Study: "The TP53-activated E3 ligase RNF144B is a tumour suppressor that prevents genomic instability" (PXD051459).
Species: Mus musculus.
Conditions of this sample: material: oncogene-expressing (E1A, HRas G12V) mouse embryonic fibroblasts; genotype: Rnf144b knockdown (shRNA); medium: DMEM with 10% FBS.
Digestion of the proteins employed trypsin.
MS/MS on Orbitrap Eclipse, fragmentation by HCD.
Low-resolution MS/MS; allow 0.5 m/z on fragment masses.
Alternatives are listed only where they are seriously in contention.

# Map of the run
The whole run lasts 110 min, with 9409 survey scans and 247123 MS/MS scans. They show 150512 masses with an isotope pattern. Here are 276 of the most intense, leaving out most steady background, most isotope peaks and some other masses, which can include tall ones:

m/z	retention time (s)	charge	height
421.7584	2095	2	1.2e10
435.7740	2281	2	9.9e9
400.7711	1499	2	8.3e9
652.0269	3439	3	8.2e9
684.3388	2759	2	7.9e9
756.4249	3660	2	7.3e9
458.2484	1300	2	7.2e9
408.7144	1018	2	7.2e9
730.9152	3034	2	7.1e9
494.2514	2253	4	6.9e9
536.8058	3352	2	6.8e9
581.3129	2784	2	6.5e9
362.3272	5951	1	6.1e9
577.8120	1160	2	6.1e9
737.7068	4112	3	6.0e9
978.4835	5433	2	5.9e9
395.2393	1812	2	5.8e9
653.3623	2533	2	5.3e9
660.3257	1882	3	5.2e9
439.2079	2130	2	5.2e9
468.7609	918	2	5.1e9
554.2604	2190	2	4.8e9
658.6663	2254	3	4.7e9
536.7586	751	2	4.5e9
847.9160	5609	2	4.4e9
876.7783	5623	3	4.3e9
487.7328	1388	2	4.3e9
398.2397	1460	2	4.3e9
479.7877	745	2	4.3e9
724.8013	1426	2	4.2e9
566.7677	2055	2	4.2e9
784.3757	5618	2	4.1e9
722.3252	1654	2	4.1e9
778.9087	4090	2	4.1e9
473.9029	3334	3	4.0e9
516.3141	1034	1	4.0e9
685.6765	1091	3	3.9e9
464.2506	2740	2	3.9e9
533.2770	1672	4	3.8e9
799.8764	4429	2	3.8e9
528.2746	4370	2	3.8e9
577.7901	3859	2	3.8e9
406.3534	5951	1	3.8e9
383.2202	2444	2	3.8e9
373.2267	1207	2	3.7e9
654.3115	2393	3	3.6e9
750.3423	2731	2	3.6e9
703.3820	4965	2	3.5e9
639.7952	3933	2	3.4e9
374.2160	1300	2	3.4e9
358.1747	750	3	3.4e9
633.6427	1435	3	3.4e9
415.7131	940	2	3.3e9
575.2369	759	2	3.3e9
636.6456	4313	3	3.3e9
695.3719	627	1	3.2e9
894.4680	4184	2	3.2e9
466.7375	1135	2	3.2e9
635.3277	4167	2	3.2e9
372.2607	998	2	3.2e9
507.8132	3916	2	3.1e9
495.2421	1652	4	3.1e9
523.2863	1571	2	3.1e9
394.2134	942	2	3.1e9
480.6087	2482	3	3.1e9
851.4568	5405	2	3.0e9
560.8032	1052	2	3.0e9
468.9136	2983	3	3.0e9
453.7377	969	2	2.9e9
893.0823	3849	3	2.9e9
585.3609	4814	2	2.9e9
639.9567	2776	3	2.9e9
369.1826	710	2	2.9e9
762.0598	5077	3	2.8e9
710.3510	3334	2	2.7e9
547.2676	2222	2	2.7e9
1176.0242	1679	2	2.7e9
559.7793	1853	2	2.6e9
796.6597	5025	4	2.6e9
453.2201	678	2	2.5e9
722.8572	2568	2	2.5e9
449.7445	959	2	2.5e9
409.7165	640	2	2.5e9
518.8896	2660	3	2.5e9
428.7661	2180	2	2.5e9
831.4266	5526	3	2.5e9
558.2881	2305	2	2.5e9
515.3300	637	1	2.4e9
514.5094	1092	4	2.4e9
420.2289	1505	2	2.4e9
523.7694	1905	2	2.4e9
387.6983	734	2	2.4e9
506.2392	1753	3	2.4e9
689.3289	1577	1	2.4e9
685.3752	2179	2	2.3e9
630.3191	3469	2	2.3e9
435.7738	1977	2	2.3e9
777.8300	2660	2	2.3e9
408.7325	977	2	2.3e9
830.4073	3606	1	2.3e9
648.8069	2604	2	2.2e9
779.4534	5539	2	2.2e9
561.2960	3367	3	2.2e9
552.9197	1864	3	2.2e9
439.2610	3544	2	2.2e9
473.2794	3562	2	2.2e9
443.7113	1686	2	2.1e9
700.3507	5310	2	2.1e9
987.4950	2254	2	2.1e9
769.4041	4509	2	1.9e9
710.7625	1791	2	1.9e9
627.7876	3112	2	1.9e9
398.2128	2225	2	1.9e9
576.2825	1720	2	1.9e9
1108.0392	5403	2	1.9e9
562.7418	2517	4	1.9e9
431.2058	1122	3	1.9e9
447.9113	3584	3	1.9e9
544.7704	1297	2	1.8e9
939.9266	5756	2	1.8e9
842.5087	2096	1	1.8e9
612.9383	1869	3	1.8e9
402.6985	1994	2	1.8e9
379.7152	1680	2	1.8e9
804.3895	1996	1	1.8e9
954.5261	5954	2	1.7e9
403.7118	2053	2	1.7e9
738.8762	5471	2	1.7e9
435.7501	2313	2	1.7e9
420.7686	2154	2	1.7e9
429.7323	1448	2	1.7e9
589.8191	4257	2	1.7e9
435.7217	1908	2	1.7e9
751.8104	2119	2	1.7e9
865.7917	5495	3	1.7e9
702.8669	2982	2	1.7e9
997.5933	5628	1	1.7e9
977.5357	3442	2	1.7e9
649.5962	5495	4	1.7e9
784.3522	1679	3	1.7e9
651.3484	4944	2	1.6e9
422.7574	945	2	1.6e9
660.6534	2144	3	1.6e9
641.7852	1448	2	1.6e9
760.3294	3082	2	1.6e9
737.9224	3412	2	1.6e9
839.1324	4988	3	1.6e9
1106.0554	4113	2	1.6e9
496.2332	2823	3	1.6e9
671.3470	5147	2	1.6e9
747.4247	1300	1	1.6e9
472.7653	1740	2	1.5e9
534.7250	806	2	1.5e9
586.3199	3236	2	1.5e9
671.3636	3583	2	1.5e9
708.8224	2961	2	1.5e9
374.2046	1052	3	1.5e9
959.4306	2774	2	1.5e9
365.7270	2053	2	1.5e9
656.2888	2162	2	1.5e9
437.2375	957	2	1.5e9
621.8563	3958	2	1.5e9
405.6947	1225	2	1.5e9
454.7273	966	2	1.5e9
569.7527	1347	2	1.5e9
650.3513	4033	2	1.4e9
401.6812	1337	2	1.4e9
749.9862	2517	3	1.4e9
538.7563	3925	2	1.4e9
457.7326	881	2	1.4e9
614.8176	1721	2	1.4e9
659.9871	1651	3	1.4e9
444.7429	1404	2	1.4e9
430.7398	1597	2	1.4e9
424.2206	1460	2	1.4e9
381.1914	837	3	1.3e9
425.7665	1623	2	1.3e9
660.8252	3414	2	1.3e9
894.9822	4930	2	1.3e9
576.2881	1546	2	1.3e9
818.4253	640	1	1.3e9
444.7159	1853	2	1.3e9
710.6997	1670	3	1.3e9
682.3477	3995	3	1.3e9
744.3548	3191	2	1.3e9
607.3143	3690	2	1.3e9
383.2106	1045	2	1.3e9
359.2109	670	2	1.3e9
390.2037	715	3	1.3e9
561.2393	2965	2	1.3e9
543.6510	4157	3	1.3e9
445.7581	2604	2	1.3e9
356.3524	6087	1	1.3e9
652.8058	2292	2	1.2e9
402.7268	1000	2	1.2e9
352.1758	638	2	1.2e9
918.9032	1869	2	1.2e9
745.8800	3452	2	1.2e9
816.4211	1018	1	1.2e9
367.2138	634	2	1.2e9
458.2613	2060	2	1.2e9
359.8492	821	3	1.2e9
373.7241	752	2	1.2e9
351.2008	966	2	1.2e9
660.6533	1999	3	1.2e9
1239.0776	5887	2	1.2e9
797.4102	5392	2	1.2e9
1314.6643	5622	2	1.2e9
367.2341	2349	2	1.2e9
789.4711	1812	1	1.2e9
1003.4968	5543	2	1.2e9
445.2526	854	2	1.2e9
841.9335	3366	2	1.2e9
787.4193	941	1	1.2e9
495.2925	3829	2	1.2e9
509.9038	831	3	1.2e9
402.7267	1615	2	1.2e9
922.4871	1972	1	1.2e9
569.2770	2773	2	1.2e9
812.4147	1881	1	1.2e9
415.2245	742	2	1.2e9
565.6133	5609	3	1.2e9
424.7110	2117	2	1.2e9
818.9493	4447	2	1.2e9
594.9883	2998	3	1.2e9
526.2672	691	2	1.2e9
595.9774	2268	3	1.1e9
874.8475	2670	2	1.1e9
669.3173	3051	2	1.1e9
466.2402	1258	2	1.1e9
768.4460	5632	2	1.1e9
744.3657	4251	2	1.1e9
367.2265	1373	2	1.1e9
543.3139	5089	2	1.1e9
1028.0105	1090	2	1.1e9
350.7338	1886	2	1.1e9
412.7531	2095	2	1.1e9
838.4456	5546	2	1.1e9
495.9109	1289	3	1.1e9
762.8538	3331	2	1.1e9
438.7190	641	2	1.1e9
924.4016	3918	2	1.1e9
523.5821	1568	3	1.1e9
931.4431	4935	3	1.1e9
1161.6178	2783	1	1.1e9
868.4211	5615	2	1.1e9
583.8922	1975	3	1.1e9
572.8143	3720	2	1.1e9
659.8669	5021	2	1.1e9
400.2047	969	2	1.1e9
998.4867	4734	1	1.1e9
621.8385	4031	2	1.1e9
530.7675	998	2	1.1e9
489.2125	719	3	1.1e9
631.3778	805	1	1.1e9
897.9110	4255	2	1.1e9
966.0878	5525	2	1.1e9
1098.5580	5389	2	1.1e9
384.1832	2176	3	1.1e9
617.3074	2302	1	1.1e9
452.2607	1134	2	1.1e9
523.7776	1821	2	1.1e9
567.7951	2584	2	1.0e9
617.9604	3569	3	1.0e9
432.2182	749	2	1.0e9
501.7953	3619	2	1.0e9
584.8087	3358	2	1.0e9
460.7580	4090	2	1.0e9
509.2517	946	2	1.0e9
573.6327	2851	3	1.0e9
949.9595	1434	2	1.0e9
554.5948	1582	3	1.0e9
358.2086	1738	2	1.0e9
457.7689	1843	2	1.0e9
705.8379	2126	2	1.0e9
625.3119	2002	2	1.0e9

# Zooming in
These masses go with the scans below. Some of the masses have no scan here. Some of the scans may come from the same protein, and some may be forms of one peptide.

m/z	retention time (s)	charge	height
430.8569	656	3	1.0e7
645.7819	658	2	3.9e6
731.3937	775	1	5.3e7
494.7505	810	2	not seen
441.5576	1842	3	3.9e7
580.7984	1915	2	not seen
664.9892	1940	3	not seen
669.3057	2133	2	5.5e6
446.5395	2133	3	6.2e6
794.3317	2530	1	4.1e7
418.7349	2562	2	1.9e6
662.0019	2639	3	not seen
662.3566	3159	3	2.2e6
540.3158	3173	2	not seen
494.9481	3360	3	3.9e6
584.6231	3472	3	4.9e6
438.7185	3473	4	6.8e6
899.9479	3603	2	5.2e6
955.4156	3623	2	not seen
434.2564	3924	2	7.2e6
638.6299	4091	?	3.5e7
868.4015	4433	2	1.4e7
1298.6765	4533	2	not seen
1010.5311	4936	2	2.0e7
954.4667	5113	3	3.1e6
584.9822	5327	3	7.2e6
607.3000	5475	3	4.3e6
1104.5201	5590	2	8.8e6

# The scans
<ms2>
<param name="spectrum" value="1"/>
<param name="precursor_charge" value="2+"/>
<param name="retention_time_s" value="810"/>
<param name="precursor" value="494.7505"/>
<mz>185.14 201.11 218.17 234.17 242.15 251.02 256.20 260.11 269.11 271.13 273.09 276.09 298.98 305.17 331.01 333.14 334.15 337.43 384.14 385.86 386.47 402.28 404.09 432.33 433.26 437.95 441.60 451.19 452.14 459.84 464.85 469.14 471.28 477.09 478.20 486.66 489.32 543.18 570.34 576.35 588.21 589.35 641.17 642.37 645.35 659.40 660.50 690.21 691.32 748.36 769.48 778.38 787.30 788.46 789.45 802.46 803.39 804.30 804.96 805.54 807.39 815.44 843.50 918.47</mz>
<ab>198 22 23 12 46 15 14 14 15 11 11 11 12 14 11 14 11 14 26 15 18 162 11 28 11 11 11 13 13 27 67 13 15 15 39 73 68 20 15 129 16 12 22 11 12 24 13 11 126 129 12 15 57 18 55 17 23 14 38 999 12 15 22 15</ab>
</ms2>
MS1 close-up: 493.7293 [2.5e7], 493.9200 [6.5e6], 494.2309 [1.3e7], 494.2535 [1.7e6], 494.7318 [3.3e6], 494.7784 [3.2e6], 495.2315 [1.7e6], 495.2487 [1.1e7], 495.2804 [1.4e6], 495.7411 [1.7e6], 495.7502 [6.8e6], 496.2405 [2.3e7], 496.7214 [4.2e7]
Fragment matches:
185.14: b2
201.11: y2-NH3
218.17: y2
242.15: b3
787.30: y8-NH3
788.46: y8-NH3 isotope
Interpretation: ALGGEDDLAK
Conf.: 98%
Not ruled out: none found
Source protein: Myotubularin-related protein 12 (Mtmr12, Q80TA6)

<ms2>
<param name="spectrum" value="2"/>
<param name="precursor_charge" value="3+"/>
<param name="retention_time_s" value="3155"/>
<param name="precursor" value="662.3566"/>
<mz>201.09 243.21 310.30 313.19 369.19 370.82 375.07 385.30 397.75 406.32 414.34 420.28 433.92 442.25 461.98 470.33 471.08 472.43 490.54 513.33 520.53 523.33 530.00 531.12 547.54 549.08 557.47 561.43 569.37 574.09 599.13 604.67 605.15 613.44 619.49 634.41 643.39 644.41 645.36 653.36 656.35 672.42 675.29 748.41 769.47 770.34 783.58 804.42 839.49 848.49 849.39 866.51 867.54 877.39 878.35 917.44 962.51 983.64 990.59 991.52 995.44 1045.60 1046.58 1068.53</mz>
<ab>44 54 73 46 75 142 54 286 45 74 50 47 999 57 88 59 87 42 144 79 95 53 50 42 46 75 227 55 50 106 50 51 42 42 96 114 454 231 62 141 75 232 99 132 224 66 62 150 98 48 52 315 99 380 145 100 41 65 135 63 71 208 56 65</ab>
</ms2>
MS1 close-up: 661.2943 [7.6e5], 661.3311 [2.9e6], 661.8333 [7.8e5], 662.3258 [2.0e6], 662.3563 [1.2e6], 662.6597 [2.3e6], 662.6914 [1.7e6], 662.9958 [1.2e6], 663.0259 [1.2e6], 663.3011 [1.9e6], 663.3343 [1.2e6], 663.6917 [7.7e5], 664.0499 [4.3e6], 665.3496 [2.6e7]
Fragment matches:
370.82: b7++
414.34: a4
420.28: b8++
442.25: b4
461.98: b9-H2O++
471.08: b9++
523.33: y9++
574.09: y10++
643.39: b6
644.41: b6 isotope
675.29: y5
804.42: y6
839.49: b8
917.44: y7
1045.60: y9
1046.58: y9 isotope
1068.53: b11
Interpretation: RATISNPVTGALETVHYR
Conf.: 99%
Not ruled out: none found
Source protein: Prolyl 4-hydroxylase subunit alpha-1 (P4ha1, Q60715)

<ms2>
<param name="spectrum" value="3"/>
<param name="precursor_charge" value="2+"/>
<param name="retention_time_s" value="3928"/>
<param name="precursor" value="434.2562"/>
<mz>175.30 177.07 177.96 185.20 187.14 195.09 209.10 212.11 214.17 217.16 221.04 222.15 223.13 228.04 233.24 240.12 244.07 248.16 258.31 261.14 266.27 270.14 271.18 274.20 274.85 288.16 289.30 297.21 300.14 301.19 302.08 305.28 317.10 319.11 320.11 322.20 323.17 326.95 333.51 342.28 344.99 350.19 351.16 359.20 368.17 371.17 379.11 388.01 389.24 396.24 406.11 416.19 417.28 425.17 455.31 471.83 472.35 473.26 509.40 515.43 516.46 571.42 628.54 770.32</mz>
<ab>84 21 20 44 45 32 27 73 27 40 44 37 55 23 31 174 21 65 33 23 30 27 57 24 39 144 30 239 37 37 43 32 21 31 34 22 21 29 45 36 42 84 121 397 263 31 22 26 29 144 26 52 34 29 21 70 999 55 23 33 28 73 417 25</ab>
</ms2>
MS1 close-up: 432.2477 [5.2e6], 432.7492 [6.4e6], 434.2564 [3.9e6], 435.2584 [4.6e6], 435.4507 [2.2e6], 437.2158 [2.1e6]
Fragment matches:
175.30: y1
212.11: a2
223.13: b2-NH3
240.12: b2
288.16: y2
297.21: b3
342.28: y3-NH3
359.20: y3
368.17: a4
396.24: b4
472.35: y4
473.26: y4 isotope
509.40: b5
571.42: y5
628.54: y6
Interpretation: (-17.03)-QQGVLALR
Conf.: 99%
Not ruled out: none found
Source protein: Methionine--tRNA ligase, cytoplasmic (Mars1, Q68FL6)

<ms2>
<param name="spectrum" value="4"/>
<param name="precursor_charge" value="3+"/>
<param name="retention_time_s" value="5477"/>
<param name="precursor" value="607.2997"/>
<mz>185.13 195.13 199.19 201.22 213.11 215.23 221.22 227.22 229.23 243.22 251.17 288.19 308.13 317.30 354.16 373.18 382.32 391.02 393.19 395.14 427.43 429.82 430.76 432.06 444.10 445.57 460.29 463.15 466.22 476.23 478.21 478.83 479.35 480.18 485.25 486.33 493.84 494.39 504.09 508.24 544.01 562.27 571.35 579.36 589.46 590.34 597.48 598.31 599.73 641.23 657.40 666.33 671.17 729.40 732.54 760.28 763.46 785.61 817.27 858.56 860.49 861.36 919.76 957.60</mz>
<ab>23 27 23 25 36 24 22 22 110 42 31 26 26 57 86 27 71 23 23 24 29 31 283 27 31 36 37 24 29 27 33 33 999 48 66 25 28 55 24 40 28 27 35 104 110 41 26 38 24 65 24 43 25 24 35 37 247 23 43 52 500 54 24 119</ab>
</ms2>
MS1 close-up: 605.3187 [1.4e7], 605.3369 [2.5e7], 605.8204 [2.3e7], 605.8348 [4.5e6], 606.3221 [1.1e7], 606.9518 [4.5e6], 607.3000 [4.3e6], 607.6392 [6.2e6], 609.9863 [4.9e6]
Fragment matches:
288.19: b3
430.76: y8++
479.35: y9++
579.36: y11++
860.49: y8
861.36: y8 isotope
957.60: y9
Interpretation: STVNMEAEPTGSQGVRR at M+1
Conf.: 50%
Not ruled out: none found
Source protein: Shieldin complex subunit 2 (Shld2, Q3UEN2), if the peptide is right

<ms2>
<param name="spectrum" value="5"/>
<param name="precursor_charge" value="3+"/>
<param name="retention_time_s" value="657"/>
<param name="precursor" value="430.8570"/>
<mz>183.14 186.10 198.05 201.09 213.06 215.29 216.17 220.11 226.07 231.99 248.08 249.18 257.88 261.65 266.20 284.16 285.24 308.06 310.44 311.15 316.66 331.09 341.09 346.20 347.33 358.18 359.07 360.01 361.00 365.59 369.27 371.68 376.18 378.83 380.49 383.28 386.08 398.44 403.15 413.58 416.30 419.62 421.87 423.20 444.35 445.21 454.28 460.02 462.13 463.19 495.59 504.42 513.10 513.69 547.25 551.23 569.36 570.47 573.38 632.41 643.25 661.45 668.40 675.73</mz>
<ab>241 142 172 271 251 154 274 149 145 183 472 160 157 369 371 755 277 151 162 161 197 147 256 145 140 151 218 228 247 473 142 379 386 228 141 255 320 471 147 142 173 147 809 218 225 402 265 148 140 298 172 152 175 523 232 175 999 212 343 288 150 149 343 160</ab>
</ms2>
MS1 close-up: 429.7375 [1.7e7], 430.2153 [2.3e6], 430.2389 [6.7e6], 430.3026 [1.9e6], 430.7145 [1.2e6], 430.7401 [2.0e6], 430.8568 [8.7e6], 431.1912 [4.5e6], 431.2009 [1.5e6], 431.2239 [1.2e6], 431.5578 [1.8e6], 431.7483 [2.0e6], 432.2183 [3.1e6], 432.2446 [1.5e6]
Fragment matches:
220.11: a2
248.08: b2
266.20: y2-H2O
284.16: y2
358.18: b3-H2O
376.18: b3
383.28: y3
445.21: b4-H2O
454.28: y4
463.19: b4
504.42: b9++
569.36: y5
570.47: y5 isotope
668.40: y6
Interpretation: SC(+57.02)QSC(+57.02)VDAVHK
Conf.: 99%
Not ruled out: none found
Source protein: Copper chaperone for superoxide dismutase (Ccs, Q9WU84)

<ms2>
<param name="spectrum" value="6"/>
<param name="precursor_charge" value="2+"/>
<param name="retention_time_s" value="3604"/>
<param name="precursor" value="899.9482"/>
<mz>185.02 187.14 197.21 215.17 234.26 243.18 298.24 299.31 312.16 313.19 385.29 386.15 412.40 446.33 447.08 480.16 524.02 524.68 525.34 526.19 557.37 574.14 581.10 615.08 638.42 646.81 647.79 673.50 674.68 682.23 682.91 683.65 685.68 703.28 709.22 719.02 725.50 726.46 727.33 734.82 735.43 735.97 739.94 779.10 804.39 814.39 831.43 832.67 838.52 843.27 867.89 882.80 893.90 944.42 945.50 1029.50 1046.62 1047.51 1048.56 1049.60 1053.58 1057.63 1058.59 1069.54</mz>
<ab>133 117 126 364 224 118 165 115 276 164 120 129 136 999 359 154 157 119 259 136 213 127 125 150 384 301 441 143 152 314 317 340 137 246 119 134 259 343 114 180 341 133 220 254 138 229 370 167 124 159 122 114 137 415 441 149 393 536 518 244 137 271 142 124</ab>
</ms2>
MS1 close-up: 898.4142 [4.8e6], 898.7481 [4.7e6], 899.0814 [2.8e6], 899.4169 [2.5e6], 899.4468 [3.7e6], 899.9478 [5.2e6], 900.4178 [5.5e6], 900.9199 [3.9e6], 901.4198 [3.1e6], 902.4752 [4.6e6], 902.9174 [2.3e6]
Fragment matches:
215.17: a2
234.26: y2
243.18: b2
312.16: b3-H2O
446.33: y4
480.16: b5-H2O
557.37: y5-NH3
574.14: y5
703.28: y6
814.39: y7-NH3
831.43: y7
944.42: y8
1057.63: y9
1058.59: y9 isotope
Interpretation: EISPAENILQEQPDSK at M+1
Conf.: 99%
Not ruled out: none found
Source protein: Mitotic checkpoint serine/threonine-protein kinase BUB1 beta (Bub1b, Q9Z1S0)

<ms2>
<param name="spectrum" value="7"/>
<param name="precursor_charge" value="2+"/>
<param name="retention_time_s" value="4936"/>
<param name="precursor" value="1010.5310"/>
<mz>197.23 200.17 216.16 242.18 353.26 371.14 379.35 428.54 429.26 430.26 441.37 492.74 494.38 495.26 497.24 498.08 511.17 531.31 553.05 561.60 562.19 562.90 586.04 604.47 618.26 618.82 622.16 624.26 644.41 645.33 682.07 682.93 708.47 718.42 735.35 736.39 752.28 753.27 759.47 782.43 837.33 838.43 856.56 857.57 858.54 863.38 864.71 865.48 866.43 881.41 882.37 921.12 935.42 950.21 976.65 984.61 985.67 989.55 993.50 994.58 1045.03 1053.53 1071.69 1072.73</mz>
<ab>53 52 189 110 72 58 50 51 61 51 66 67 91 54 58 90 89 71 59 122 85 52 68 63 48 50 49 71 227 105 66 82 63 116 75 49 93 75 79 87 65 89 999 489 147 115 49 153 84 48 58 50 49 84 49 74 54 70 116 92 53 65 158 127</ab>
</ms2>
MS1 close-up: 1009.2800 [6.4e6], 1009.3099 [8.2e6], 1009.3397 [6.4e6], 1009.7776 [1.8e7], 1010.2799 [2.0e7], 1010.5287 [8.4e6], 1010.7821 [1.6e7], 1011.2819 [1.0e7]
Fragment matches:
531.31: b5
562.19: y5
644.41: b6
645.33: b6 isotope
718.42: y6
838.43: y15++ or b8-H2O
856.56: b8
857.57: b8 isotope
984.61: b9
985.67: b9 isotope
1071.69: b10
1072.73: b10 isotope
Interpretation: TRSSVIVLQSAC(+57.02)RGMQAR
Conf.: 99%
Not ruled out: none found
Source protein: Abnormal spindle-like microcephaly-associated protein homolog (Aspm, Q8CJ27)

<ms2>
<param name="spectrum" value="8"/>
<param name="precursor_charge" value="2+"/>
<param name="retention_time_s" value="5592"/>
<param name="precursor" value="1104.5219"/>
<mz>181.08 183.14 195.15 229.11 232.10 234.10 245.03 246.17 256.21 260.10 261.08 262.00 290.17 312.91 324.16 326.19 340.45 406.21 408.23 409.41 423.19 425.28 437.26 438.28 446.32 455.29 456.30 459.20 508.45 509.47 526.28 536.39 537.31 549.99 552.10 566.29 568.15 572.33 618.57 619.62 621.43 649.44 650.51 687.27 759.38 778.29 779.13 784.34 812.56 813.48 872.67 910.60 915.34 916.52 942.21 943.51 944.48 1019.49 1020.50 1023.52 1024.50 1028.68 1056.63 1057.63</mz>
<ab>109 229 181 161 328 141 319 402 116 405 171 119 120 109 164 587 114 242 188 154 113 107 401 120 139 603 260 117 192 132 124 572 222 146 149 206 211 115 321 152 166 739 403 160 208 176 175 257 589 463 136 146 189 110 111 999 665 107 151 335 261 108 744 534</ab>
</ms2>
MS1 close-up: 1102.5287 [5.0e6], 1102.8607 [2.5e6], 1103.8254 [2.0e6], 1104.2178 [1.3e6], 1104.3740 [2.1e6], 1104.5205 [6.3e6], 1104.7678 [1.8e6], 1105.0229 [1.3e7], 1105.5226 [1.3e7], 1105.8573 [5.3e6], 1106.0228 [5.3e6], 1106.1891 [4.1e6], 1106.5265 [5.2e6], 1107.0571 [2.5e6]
Fragment matches:
195.15: b2
246.17: y2
290.17: b3-H2O
406.21: y3
437.26: b4
438.28: b4 isotope
508.45: a5
536.39: b5
537.31: b5 isotope
621.43: a6
649.44: b6
650.51: b6 isotope
812.56: b7
943.51: b8
944.48: b8 isotope
1023.52: y8
1024.50: y8 isotope
1056.63: b9
1057.63: b9 isotope
Interpretation: HGLEVIYMIEPIDEYC(+57.02)VQ
Conf.: 99%
Not ruled out: none found
Source protein: Heat shock protein HSP 90-alpha (Hsp90aa1, P07901)

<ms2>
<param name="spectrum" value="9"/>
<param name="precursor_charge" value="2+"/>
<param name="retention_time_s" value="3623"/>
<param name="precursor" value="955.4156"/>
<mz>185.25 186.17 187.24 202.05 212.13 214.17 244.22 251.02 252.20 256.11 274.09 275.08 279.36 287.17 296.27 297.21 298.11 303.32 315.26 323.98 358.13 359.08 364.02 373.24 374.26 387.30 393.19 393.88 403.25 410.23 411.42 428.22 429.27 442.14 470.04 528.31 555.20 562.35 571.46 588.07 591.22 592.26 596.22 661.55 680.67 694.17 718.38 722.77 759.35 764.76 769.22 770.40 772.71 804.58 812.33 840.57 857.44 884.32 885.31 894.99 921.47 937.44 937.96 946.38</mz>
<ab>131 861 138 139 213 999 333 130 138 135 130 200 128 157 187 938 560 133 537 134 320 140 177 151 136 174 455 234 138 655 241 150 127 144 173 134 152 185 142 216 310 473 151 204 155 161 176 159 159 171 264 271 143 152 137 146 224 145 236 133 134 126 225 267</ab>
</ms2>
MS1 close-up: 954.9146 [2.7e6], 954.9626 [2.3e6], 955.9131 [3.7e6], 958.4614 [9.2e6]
Fragment matches:
186.17: a2
214.17: b2
287.17: a3
297.21: b3-H2O
315.26: b3
393.19: y3
410.23: b4-H2O
411.42: b4-H2O isotope
428.22: b4
588.07: b5
661.55: y11++
769.22: y6
884.32: y7
Interpretation: NVTLC(+57.02)PNPEDTC(+57.02)DFAR at M+1
Conf.: 85%
Not ruled out: none found
Source protein: Mitotic checkpoint serine/threonine-protein kinase BUB1 beta (Bub1b, Q9Z1S0)

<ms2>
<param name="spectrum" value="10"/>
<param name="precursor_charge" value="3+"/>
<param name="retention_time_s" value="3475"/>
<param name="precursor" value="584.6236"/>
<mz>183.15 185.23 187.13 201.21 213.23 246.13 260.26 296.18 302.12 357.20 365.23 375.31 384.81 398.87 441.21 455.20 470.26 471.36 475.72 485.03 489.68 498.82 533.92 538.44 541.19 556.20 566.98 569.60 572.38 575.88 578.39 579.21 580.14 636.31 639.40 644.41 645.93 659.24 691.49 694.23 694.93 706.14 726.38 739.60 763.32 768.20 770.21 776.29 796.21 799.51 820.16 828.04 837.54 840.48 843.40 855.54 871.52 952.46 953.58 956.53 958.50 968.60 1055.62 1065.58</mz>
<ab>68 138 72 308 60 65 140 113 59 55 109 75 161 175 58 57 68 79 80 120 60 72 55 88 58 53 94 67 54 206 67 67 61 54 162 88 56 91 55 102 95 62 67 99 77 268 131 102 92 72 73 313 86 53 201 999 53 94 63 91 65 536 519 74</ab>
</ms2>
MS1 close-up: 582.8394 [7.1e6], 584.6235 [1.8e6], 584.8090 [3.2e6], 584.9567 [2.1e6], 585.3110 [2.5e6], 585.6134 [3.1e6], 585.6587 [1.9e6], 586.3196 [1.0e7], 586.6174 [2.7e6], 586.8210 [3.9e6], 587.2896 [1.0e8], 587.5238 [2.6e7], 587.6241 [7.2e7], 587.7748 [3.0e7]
Fragment matches:
183.15: y3++
201.21: y2-NH3
302.12: b3
365.23: y3
398.87: b7++
455.20: b8++
498.82: b9++
538.44: y9-H2O++
566.98: y10-H2O++
575.88: y10++
644.41: y11++
659.24: b6
694.23: b12++
768.20: b13++
796.21: b7
799.51: y13++
828.04: y14++
843.40: y7
956.53: y8
Interpretation: PGFYHGHISYLDFAK
Conf.: 99%
Not ruled out: none found
Source protein: Heparan sulfate 2-O-sulfotransferase 1 (Hs2st1, Q8R3H7)

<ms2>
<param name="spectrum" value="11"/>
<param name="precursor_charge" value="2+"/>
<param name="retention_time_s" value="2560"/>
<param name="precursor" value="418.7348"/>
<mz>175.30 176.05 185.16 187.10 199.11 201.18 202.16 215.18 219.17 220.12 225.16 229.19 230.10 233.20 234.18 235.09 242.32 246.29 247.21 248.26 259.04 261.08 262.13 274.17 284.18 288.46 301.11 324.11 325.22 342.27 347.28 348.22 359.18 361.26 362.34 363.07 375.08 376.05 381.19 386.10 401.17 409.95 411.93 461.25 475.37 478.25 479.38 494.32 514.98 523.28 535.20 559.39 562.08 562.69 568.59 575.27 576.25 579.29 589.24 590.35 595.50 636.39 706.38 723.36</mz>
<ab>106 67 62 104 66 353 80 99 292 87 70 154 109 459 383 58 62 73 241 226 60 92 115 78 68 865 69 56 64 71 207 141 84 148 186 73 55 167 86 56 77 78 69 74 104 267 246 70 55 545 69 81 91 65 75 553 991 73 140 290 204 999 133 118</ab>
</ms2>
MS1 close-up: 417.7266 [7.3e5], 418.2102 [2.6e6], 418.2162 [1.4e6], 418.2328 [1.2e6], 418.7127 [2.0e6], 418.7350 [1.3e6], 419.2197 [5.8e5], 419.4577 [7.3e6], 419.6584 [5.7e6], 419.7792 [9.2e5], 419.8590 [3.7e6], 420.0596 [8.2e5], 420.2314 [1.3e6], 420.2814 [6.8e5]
Fragment matches:
201.18: b2
262.13: y2
359.18: y3-NH3
376.05: y3
461.25: b4
523.28: y4
575.27: b5
636.39: y5
Interpretation: SLLFNSR
Conf.: 99%
Not ruled out: none found
Source protein: Nipped-B-like protein (Nipbl, Q6KCD5)

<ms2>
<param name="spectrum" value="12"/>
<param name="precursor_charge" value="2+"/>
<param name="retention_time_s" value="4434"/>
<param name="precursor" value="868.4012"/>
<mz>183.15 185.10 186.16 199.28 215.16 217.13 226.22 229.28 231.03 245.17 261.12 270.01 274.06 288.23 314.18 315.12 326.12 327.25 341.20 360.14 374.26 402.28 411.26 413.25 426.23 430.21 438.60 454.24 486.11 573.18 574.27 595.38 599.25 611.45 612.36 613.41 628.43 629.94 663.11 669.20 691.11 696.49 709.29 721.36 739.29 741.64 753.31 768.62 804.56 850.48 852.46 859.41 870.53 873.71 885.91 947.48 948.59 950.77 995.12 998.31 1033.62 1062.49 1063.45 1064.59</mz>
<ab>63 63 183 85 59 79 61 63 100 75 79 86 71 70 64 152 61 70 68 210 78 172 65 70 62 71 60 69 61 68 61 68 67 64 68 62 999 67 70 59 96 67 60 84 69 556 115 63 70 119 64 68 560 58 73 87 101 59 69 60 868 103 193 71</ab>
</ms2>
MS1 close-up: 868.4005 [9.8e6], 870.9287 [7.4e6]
Fragment matches:
186.16: b2
288.23: y2
315.12: b3
402.28: y3
413.25: b4-NH3
430.21: b4
573.18: b5-NH3
611.45: y5-NH3
628.43: y5
741.64: y6
852.46: y7-H2O
870.53: y7
1033.62: y8
Interpretation: NAEDC(+57.02)LYELPENIR
Conf.: 99%
Not ruled out: none found
Source protein: Splicing factor C9orf78 homolog (Q3TQI7)

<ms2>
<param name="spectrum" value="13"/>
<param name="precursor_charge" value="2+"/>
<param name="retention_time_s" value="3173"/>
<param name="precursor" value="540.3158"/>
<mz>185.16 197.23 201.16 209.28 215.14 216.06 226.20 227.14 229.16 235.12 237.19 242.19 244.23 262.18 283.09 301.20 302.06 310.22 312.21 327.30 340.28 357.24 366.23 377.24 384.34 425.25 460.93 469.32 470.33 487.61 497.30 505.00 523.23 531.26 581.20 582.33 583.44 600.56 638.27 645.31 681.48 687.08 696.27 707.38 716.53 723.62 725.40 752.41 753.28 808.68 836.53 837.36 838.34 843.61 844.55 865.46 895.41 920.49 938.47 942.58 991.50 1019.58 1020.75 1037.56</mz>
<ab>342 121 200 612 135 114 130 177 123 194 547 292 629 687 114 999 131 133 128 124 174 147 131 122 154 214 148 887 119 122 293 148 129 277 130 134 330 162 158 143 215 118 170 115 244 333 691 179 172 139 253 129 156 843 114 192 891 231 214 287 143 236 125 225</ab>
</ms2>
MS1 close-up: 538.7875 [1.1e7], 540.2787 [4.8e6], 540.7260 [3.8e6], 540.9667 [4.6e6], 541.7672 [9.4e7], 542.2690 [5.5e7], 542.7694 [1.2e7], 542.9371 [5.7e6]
Fragment matches:
209.28: a2
226.20: y2-H2O
237.19: b2
244.23: y2
340.28: y3-NH3
357.24: y3
366.23: b3-H2O
384.34: b3
469.32: y4-NH3 or a4
497.30: b4
531.26: precursor-H2O++
583.44: y5
836.53: b7
837.36: b7 isotope
843.61: y7
844.55: y7 isotope
942.58: y8
Interpretation: HVFLPELPK
Conf.: 99%
Not ruled out: none found
Source protein: Chromosome alignment-maintaining phosphoprotein 1 (Champ1, Q8K327)

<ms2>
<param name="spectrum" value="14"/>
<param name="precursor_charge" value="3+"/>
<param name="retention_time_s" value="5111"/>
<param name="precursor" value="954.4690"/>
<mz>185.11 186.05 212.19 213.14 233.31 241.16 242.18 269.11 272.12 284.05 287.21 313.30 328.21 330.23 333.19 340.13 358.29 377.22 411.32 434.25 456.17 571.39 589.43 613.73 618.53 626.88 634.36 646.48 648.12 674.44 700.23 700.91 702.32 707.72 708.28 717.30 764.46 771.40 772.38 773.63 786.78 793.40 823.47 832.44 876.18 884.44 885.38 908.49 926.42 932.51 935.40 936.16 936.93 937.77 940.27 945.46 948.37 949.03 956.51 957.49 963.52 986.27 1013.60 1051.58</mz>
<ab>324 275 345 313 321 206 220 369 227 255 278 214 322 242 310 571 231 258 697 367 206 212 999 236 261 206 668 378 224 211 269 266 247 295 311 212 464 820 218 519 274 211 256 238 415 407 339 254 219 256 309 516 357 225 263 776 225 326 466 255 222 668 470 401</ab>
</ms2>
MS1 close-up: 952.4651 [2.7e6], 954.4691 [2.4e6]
Fragment matches:
269.11: b4-H2O
287.21: b4
330.23: a5
333.19: y3
340.13: b5-H2O
358.29: b5
434.25: y4
634.36: y6
764.46: y14++
771.40: y7
772.38: y7 isotope
773.63: y21+++
884.44: y8
935.40: y17++ or y27+++
986.27: y18++
1013.60: y9
1051.58: y19++
Interpretation: GAGTAADTDMTTQLISSNLELHSLTTGR
Conf.: 99%
Not ruled out: none found
Source protein: Proteasome subunit beta type-7 (Psmb7, P70195)

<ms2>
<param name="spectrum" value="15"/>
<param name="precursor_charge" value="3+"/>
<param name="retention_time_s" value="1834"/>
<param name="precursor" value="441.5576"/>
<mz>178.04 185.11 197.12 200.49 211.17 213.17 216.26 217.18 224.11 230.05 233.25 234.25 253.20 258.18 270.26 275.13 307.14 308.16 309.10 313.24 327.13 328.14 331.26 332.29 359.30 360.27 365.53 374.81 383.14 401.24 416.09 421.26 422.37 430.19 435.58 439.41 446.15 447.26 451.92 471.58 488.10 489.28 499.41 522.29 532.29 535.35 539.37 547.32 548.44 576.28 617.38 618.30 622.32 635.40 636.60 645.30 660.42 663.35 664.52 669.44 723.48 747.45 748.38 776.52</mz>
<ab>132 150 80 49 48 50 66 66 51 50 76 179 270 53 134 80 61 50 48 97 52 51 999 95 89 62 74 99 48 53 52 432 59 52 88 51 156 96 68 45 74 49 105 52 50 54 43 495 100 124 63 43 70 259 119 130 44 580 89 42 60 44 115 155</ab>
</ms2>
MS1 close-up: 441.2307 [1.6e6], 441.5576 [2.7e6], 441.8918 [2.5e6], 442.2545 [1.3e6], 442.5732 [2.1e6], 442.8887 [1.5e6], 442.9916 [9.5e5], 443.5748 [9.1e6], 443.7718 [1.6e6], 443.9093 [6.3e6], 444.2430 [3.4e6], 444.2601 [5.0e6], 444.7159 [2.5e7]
Fragment matches:
213.17: b2-NH3
230.05: b2
313.24: b3-H2O
331.26: b3 or y5++
435.58: precursor-H2O+++
439.41: y7++
446.15: b4
532.29: b9++
547.32: y9++
Interpretation: TKTDSESWQIK
Conf.: 75%
Not ruled out: none found
Source protein: Alpha-1,3-mannosyl-glycoprotein 4-beta-N-acetylglucosaminyltransferase-like protein MGAT4D (Mgat4d, Q9D4R2), if the peptide is right

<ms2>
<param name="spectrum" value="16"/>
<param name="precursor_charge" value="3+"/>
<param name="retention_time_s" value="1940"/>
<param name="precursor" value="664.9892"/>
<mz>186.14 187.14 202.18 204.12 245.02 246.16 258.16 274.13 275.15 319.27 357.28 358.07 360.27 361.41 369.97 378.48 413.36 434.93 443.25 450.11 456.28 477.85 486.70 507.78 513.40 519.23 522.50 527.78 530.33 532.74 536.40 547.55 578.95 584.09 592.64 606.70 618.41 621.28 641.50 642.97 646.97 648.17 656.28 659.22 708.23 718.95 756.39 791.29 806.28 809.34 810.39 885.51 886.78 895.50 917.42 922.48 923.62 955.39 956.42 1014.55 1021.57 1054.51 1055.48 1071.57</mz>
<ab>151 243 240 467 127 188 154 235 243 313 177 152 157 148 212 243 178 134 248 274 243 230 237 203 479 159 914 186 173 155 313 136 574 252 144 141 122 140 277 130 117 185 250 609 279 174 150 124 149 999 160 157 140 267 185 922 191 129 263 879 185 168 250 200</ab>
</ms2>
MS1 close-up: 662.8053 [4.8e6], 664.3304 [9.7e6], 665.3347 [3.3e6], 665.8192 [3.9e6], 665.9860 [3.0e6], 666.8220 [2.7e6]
Fragment matches:
186.14: y2-H2O
187.14: y2-NH3
204.12: y2
319.27: y3
357.28: b3
443.25: b8++
450.11: y4
456.28: b4
477.85: b9-H2O++
486.70: b9++
513.40: b5 or y14+++
536.40: b10++
578.95: y5
641.50: b6
659.22: precursor-H2O+++
708.23: y6
756.39: b7
809.34: y7
810.39: y7 isotope
885.51: b8
895.50: b16++
922.48: y8
923.62: y8 isotope
1021.57: y9
1071.57: b10
Interpretation: RAEVGKDESVITEEMN(+0.98)GK
Conf.: 99%
Not ruled out: none found
Source protein: Band 4.1-like protein 2 (Epb41l2, O70318)

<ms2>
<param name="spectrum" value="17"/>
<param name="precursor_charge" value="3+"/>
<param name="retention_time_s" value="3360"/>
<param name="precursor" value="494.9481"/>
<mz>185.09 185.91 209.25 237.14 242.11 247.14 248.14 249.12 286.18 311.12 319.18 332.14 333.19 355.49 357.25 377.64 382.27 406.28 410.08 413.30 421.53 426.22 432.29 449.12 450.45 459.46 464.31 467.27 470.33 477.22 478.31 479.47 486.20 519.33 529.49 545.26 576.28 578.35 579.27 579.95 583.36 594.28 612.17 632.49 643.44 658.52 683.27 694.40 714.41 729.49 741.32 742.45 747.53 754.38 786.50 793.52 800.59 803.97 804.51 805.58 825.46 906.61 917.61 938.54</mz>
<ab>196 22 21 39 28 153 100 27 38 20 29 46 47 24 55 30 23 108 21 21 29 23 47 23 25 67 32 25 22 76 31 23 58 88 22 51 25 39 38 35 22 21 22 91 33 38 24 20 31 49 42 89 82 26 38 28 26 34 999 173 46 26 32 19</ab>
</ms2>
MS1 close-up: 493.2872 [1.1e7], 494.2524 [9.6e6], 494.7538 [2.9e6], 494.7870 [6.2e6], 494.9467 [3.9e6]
Fragment matches:
185.09: b3++
237.14: b2-NH3
333.19: y3
413.30: b9++
426.22: b4
432.29: y4
529.49: y11++
658.52: y6
729.49: y7
754.38: b8
800.59: y8
825.46: b9
938.54: b10
Interpretation: RPN(+0.98)GVSAAALLVGEK
Conf.: 95%
Not ruled out: none found
Source protein: Splicing factor C9orf78 homolog (Q3TQI7)

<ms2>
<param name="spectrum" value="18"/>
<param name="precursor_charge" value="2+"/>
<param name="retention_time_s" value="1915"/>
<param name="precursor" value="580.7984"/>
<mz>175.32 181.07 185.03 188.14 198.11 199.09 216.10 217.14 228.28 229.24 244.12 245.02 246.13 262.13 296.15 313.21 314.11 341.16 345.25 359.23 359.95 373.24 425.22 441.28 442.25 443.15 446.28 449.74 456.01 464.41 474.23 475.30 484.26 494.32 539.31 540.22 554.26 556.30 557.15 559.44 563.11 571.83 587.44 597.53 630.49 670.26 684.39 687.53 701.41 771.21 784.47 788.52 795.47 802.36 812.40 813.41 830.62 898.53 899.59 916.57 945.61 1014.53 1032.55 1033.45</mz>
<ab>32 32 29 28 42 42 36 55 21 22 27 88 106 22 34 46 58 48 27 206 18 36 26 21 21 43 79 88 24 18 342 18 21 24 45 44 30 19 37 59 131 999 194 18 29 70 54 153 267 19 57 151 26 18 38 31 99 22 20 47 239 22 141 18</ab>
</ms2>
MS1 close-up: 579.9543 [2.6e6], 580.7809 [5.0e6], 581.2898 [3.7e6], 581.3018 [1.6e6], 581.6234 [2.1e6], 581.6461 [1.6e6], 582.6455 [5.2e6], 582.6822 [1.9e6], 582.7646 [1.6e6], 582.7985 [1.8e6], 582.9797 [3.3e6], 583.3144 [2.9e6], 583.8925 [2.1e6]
Fragment matches:
217.14: a2
228.28: y2-H2O
229.24: y2-NH3
245.02: b2
246.13: y2
373.24: b3
449.74: y9-H2O++
474.23: b4
475.30: b4 isotope
559.44: y5
571.83: precursor-H2O++
630.49: y6
687.53: y7
788.52: y8
916.57: y9
Interpretation: DEQTGAITVAR
Conf.: 99%
Not ruled out: none found
Source protein: MAGUK p55 subfamily member 7 (Mpp7, Q8BVD5)

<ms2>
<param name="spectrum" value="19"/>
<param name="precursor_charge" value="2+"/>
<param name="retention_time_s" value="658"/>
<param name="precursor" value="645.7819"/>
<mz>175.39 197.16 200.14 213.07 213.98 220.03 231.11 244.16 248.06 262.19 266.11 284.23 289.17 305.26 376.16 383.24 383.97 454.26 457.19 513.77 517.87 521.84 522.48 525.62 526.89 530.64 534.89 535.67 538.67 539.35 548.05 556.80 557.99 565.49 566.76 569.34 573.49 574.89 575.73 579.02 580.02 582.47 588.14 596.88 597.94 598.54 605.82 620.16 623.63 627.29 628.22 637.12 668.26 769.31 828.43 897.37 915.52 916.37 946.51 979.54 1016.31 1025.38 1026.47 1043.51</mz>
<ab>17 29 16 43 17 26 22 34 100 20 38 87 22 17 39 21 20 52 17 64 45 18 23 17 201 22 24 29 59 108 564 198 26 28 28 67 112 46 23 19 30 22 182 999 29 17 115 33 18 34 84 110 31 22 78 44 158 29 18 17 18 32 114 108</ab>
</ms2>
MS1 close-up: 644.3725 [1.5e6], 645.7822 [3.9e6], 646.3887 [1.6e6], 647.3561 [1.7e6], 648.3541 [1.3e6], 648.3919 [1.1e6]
Same neutral mass as scan 5, in a different charge state and at about the same time. The peaks in common include scan 5's b2, b3, y2, y3, y4 and y5.
Fragment matches:
220.03: a2
231.11: b2-NH3
248.06: b2
266.11: y2-H2O
284.23: y2
376.16: b3
383.24: y3
454.26: y4
569.34: y5
637.12: precursor-H2O++
828.43: y7
897.37: y8-H2O
915.52: y8
916.37: y8 isotope
1026.47: y9-NH3
1043.51: y9
Interpretation: SC(+57.02)QSC(+57.02)VDAVHK
Conf.: 99%
Not ruled out: none found
Source protein: Copper chaperone for superoxide dismutase (Ccs, Q9WU84)

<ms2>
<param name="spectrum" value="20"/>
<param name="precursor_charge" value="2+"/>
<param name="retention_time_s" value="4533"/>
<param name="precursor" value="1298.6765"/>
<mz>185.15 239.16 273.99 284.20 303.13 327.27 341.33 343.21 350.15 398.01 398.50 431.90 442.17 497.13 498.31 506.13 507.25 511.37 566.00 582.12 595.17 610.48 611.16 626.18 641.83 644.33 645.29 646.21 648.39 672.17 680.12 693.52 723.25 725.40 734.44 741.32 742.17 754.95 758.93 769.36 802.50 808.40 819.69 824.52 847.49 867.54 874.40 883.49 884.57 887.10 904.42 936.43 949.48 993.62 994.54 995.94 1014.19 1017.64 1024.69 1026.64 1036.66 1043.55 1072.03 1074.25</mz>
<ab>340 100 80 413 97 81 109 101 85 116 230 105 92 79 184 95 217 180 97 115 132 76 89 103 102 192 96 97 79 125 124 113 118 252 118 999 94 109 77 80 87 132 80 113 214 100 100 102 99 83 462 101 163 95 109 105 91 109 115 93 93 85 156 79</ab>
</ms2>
Fragment matches:
185.15: b2
284.20: b3
507.25: y5
511.37: b6
610.48: b7
644.33: y6
645.29: y6 isotope
725.40: b8
741.32: y7
742.17: y7 isotope
824.52: b9
887.10: y16++
904.42: y8
1017.64: y9
1043.55: y19++
1072.03: y20++
1074.25: b21++
Interpretation: ALVLGGVDVTGPHLYSIYPHGSTDK
Conf.: 99%
Not ruled out: none found
Source protein: Proteasome subunit beta type-7 (Psmb7, P70195)

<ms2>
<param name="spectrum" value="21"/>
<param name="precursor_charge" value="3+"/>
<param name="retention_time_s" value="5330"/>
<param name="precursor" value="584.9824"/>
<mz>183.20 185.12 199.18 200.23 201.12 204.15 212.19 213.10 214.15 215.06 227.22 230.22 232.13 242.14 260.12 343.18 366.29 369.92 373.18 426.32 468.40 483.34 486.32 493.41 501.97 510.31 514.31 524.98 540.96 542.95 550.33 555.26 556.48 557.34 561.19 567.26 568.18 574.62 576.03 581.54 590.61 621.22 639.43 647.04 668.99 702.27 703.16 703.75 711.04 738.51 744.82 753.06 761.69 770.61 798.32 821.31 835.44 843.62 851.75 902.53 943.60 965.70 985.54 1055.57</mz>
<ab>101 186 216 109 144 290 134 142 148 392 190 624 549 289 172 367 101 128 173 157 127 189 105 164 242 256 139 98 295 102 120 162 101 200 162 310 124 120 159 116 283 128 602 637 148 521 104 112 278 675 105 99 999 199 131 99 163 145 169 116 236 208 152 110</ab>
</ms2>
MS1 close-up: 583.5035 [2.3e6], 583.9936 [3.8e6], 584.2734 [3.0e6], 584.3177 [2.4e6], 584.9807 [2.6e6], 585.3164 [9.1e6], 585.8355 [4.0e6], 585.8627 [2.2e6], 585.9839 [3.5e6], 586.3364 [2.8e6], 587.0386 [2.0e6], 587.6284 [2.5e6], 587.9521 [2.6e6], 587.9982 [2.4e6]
Fragment matches:
204.15: a2
214.15: b2-H2O
232.13: b2
260.12: y2
369.92: y6++
373.18: y3
426.32: y7++
483.34: y8++
510.31: y4
540.96: y9++
590.61: y10++
639.43: y5
647.04: y11++
711.04: y12++
738.51: y6
761.69: y13++
902.53: b8
965.70: y8
Interpretation: AC(+57.02)TQLVDNLVEHILK
Conf.: 99%
Not ruled out: none found
Source protein: Nipped-B-like protein (Nipbl, Q6KCD5)

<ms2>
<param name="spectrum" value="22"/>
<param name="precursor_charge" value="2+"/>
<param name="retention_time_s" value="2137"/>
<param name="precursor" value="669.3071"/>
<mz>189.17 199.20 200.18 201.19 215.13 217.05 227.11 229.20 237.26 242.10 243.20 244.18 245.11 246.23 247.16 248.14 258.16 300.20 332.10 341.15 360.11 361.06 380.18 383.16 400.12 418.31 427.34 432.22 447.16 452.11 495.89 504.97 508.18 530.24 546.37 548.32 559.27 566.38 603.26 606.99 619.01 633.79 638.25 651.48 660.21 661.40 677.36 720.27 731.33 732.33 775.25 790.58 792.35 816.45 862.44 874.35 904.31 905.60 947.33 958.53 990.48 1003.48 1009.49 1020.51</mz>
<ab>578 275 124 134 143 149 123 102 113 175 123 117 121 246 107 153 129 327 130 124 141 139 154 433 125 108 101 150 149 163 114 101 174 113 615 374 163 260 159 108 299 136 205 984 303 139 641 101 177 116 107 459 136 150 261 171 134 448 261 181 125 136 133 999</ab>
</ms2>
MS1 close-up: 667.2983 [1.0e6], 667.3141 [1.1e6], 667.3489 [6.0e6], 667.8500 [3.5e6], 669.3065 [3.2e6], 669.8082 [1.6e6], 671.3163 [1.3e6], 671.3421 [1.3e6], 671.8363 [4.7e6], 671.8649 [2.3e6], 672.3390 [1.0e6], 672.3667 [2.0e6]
Fragment matches:
189.17: b2
229.20: y2-NH3
246.23: y2
300.20: b3-H2O
383.16: y3
530.24: b5-H2O
546.37: y4
548.32: b5
619.01: y10++
660.21: precursor-H2O++
677.36: y5
790.58: y6
792.35: b7
905.60: y7
1003.48: y8-NH3
1020.51: y8
Interpretation: TSEDDIMYHVK
Conf.: 99%
Not ruled out: none found
Source protein: E3 ubiquitin-protein ligase UHRF1 (Uhrf1, Q8VDF2)

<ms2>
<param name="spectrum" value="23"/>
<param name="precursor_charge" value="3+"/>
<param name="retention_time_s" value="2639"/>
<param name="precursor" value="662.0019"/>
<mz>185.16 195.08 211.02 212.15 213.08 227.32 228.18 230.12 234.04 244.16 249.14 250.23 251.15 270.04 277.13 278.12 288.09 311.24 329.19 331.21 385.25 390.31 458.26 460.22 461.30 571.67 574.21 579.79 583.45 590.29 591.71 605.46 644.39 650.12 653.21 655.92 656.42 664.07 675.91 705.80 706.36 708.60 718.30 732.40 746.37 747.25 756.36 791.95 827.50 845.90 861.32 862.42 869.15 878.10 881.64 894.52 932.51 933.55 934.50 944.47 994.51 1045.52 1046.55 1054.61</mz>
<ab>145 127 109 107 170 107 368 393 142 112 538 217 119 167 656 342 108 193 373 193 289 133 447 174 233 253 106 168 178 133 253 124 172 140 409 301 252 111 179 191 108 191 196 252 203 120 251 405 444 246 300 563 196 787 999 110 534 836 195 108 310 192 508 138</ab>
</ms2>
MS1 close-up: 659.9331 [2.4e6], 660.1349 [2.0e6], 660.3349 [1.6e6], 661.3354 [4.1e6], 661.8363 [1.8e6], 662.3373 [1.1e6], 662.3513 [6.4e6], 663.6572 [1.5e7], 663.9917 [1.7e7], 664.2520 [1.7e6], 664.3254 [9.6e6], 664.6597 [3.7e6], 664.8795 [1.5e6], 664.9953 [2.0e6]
Fragment matches:
213.08: b2-NH3
230.12: b2
244.16: y2-H2O
331.21: b3
385.25: b4-NH3
458.26: y4
574.21: b6
591.71: y10++
705.80: y12++
708.60: y6
756.36: y13++
791.95: y14++
827.50: y15++
862.42: b16++
878.10: y16++
894.52: y8
1054.61: y9
Interpretation: TQTAATVEQC(+57.02)SVHLPVSR
Conf.: 99%
Not ruled out: none found
Source protein: Rho GTPase-activating protein 6 (Arhgap6, O54834)

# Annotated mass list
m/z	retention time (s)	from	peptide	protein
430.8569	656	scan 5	SC(+57.02)QSC(+57.02)VDAVHK	Ccs
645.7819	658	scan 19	SC(+57.02)QSC(+57.02)VDAVHK	Ccs
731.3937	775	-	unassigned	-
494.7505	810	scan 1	ALGGEDDLAK	Mtmr12
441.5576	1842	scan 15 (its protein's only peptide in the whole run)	TKTDSESWQIK (uncertain)	Mgat4d, if the peptide is right (rests on one peptide)
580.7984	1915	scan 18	DEQTGAITVAR	Mpp7
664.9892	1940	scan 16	RAEVGKDESVITEEMN(+0.98)GK	Epb41l2
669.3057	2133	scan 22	TSEDDIMYHVK	Uhrf1
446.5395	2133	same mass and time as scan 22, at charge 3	TSEDDIMYHVK	Uhrf1
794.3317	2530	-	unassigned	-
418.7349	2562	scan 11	SLLFNSR	Nipbl
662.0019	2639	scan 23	TQTAATVEQC(+57.02)SVHLPVSR	Arhgap6
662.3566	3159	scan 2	RATISNPVTGALETVHYR	P4ha1
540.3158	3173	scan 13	HVFLPELPK	Champ1
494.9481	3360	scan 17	RPN(+0.98)GVSAAALLVGEK	Splicing factor C9orf78 homolog (Q3TQI7)
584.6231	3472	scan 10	PGFYHGHISYLDFAK	Hs2st1
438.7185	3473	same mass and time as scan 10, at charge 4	PGFYHGHISYLDFAK	Hs2st1
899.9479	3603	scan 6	EISPAENILQEQPDSK at M+1	Bub1b
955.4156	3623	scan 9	NVTLC(+57.02)PNPEDTC(+57.02)DFAR at M+1	Bub1b
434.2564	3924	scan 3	(-17.03)-QQGVLALR	Mars1
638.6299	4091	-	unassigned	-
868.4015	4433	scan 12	NAEDC(+57.02)LYELPENIR	Splicing factor C9orf78 homolog (Q3TQI7)
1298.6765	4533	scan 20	ALVLGGVDVTGPHLYSIYPHGSTDK	Psmb7
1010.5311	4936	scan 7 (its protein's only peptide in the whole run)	TRSSVIVLQSAC(+57.02)RGMQAR	Aspm (rests on one peptide)
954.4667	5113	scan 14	GAGTAADTDMTTQLISSNLELHSLTTGR	Psmb7
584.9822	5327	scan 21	AC(+57.02)TQLVDNLVEHILK	Nipbl
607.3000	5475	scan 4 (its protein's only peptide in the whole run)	STVNMEAEPTGSQGVRR at M+1 (uncertain)	Shld2, if the peptide is right (rests on one peptide)
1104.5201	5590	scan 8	HGLEVIYMIEPIDEYC(+57.02)VQ	Hsp90aa1

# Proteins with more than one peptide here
- Scans 6 and 9: 2 peptides of Mitotic checkpoint serine/threonine-protein kinase BUB1 beta (Bub1b, Q9Z1S0). These scans cover residues 500-515 and 591-606 of its 1052 residues.
- Scans 11 and 21: 2 peptides of Nipped-B-like protein (Nipbl, Q6KCD5). These scans cover residues 39-45 and 1964-1978 of its 2798 residues.
- Scans 12 and 17: 2 peptides of Splicing factor C9orf78 homolog (Q3TQI7). These scans cover residues 43-57 and 141-154 of its 289 residues.
- Scans 14 and 20: 2 peptides of Proteasome subunit beta type-7 (Psmb7, P70195). These scans cover residues 88-115 and 140-164 of its 277 residues.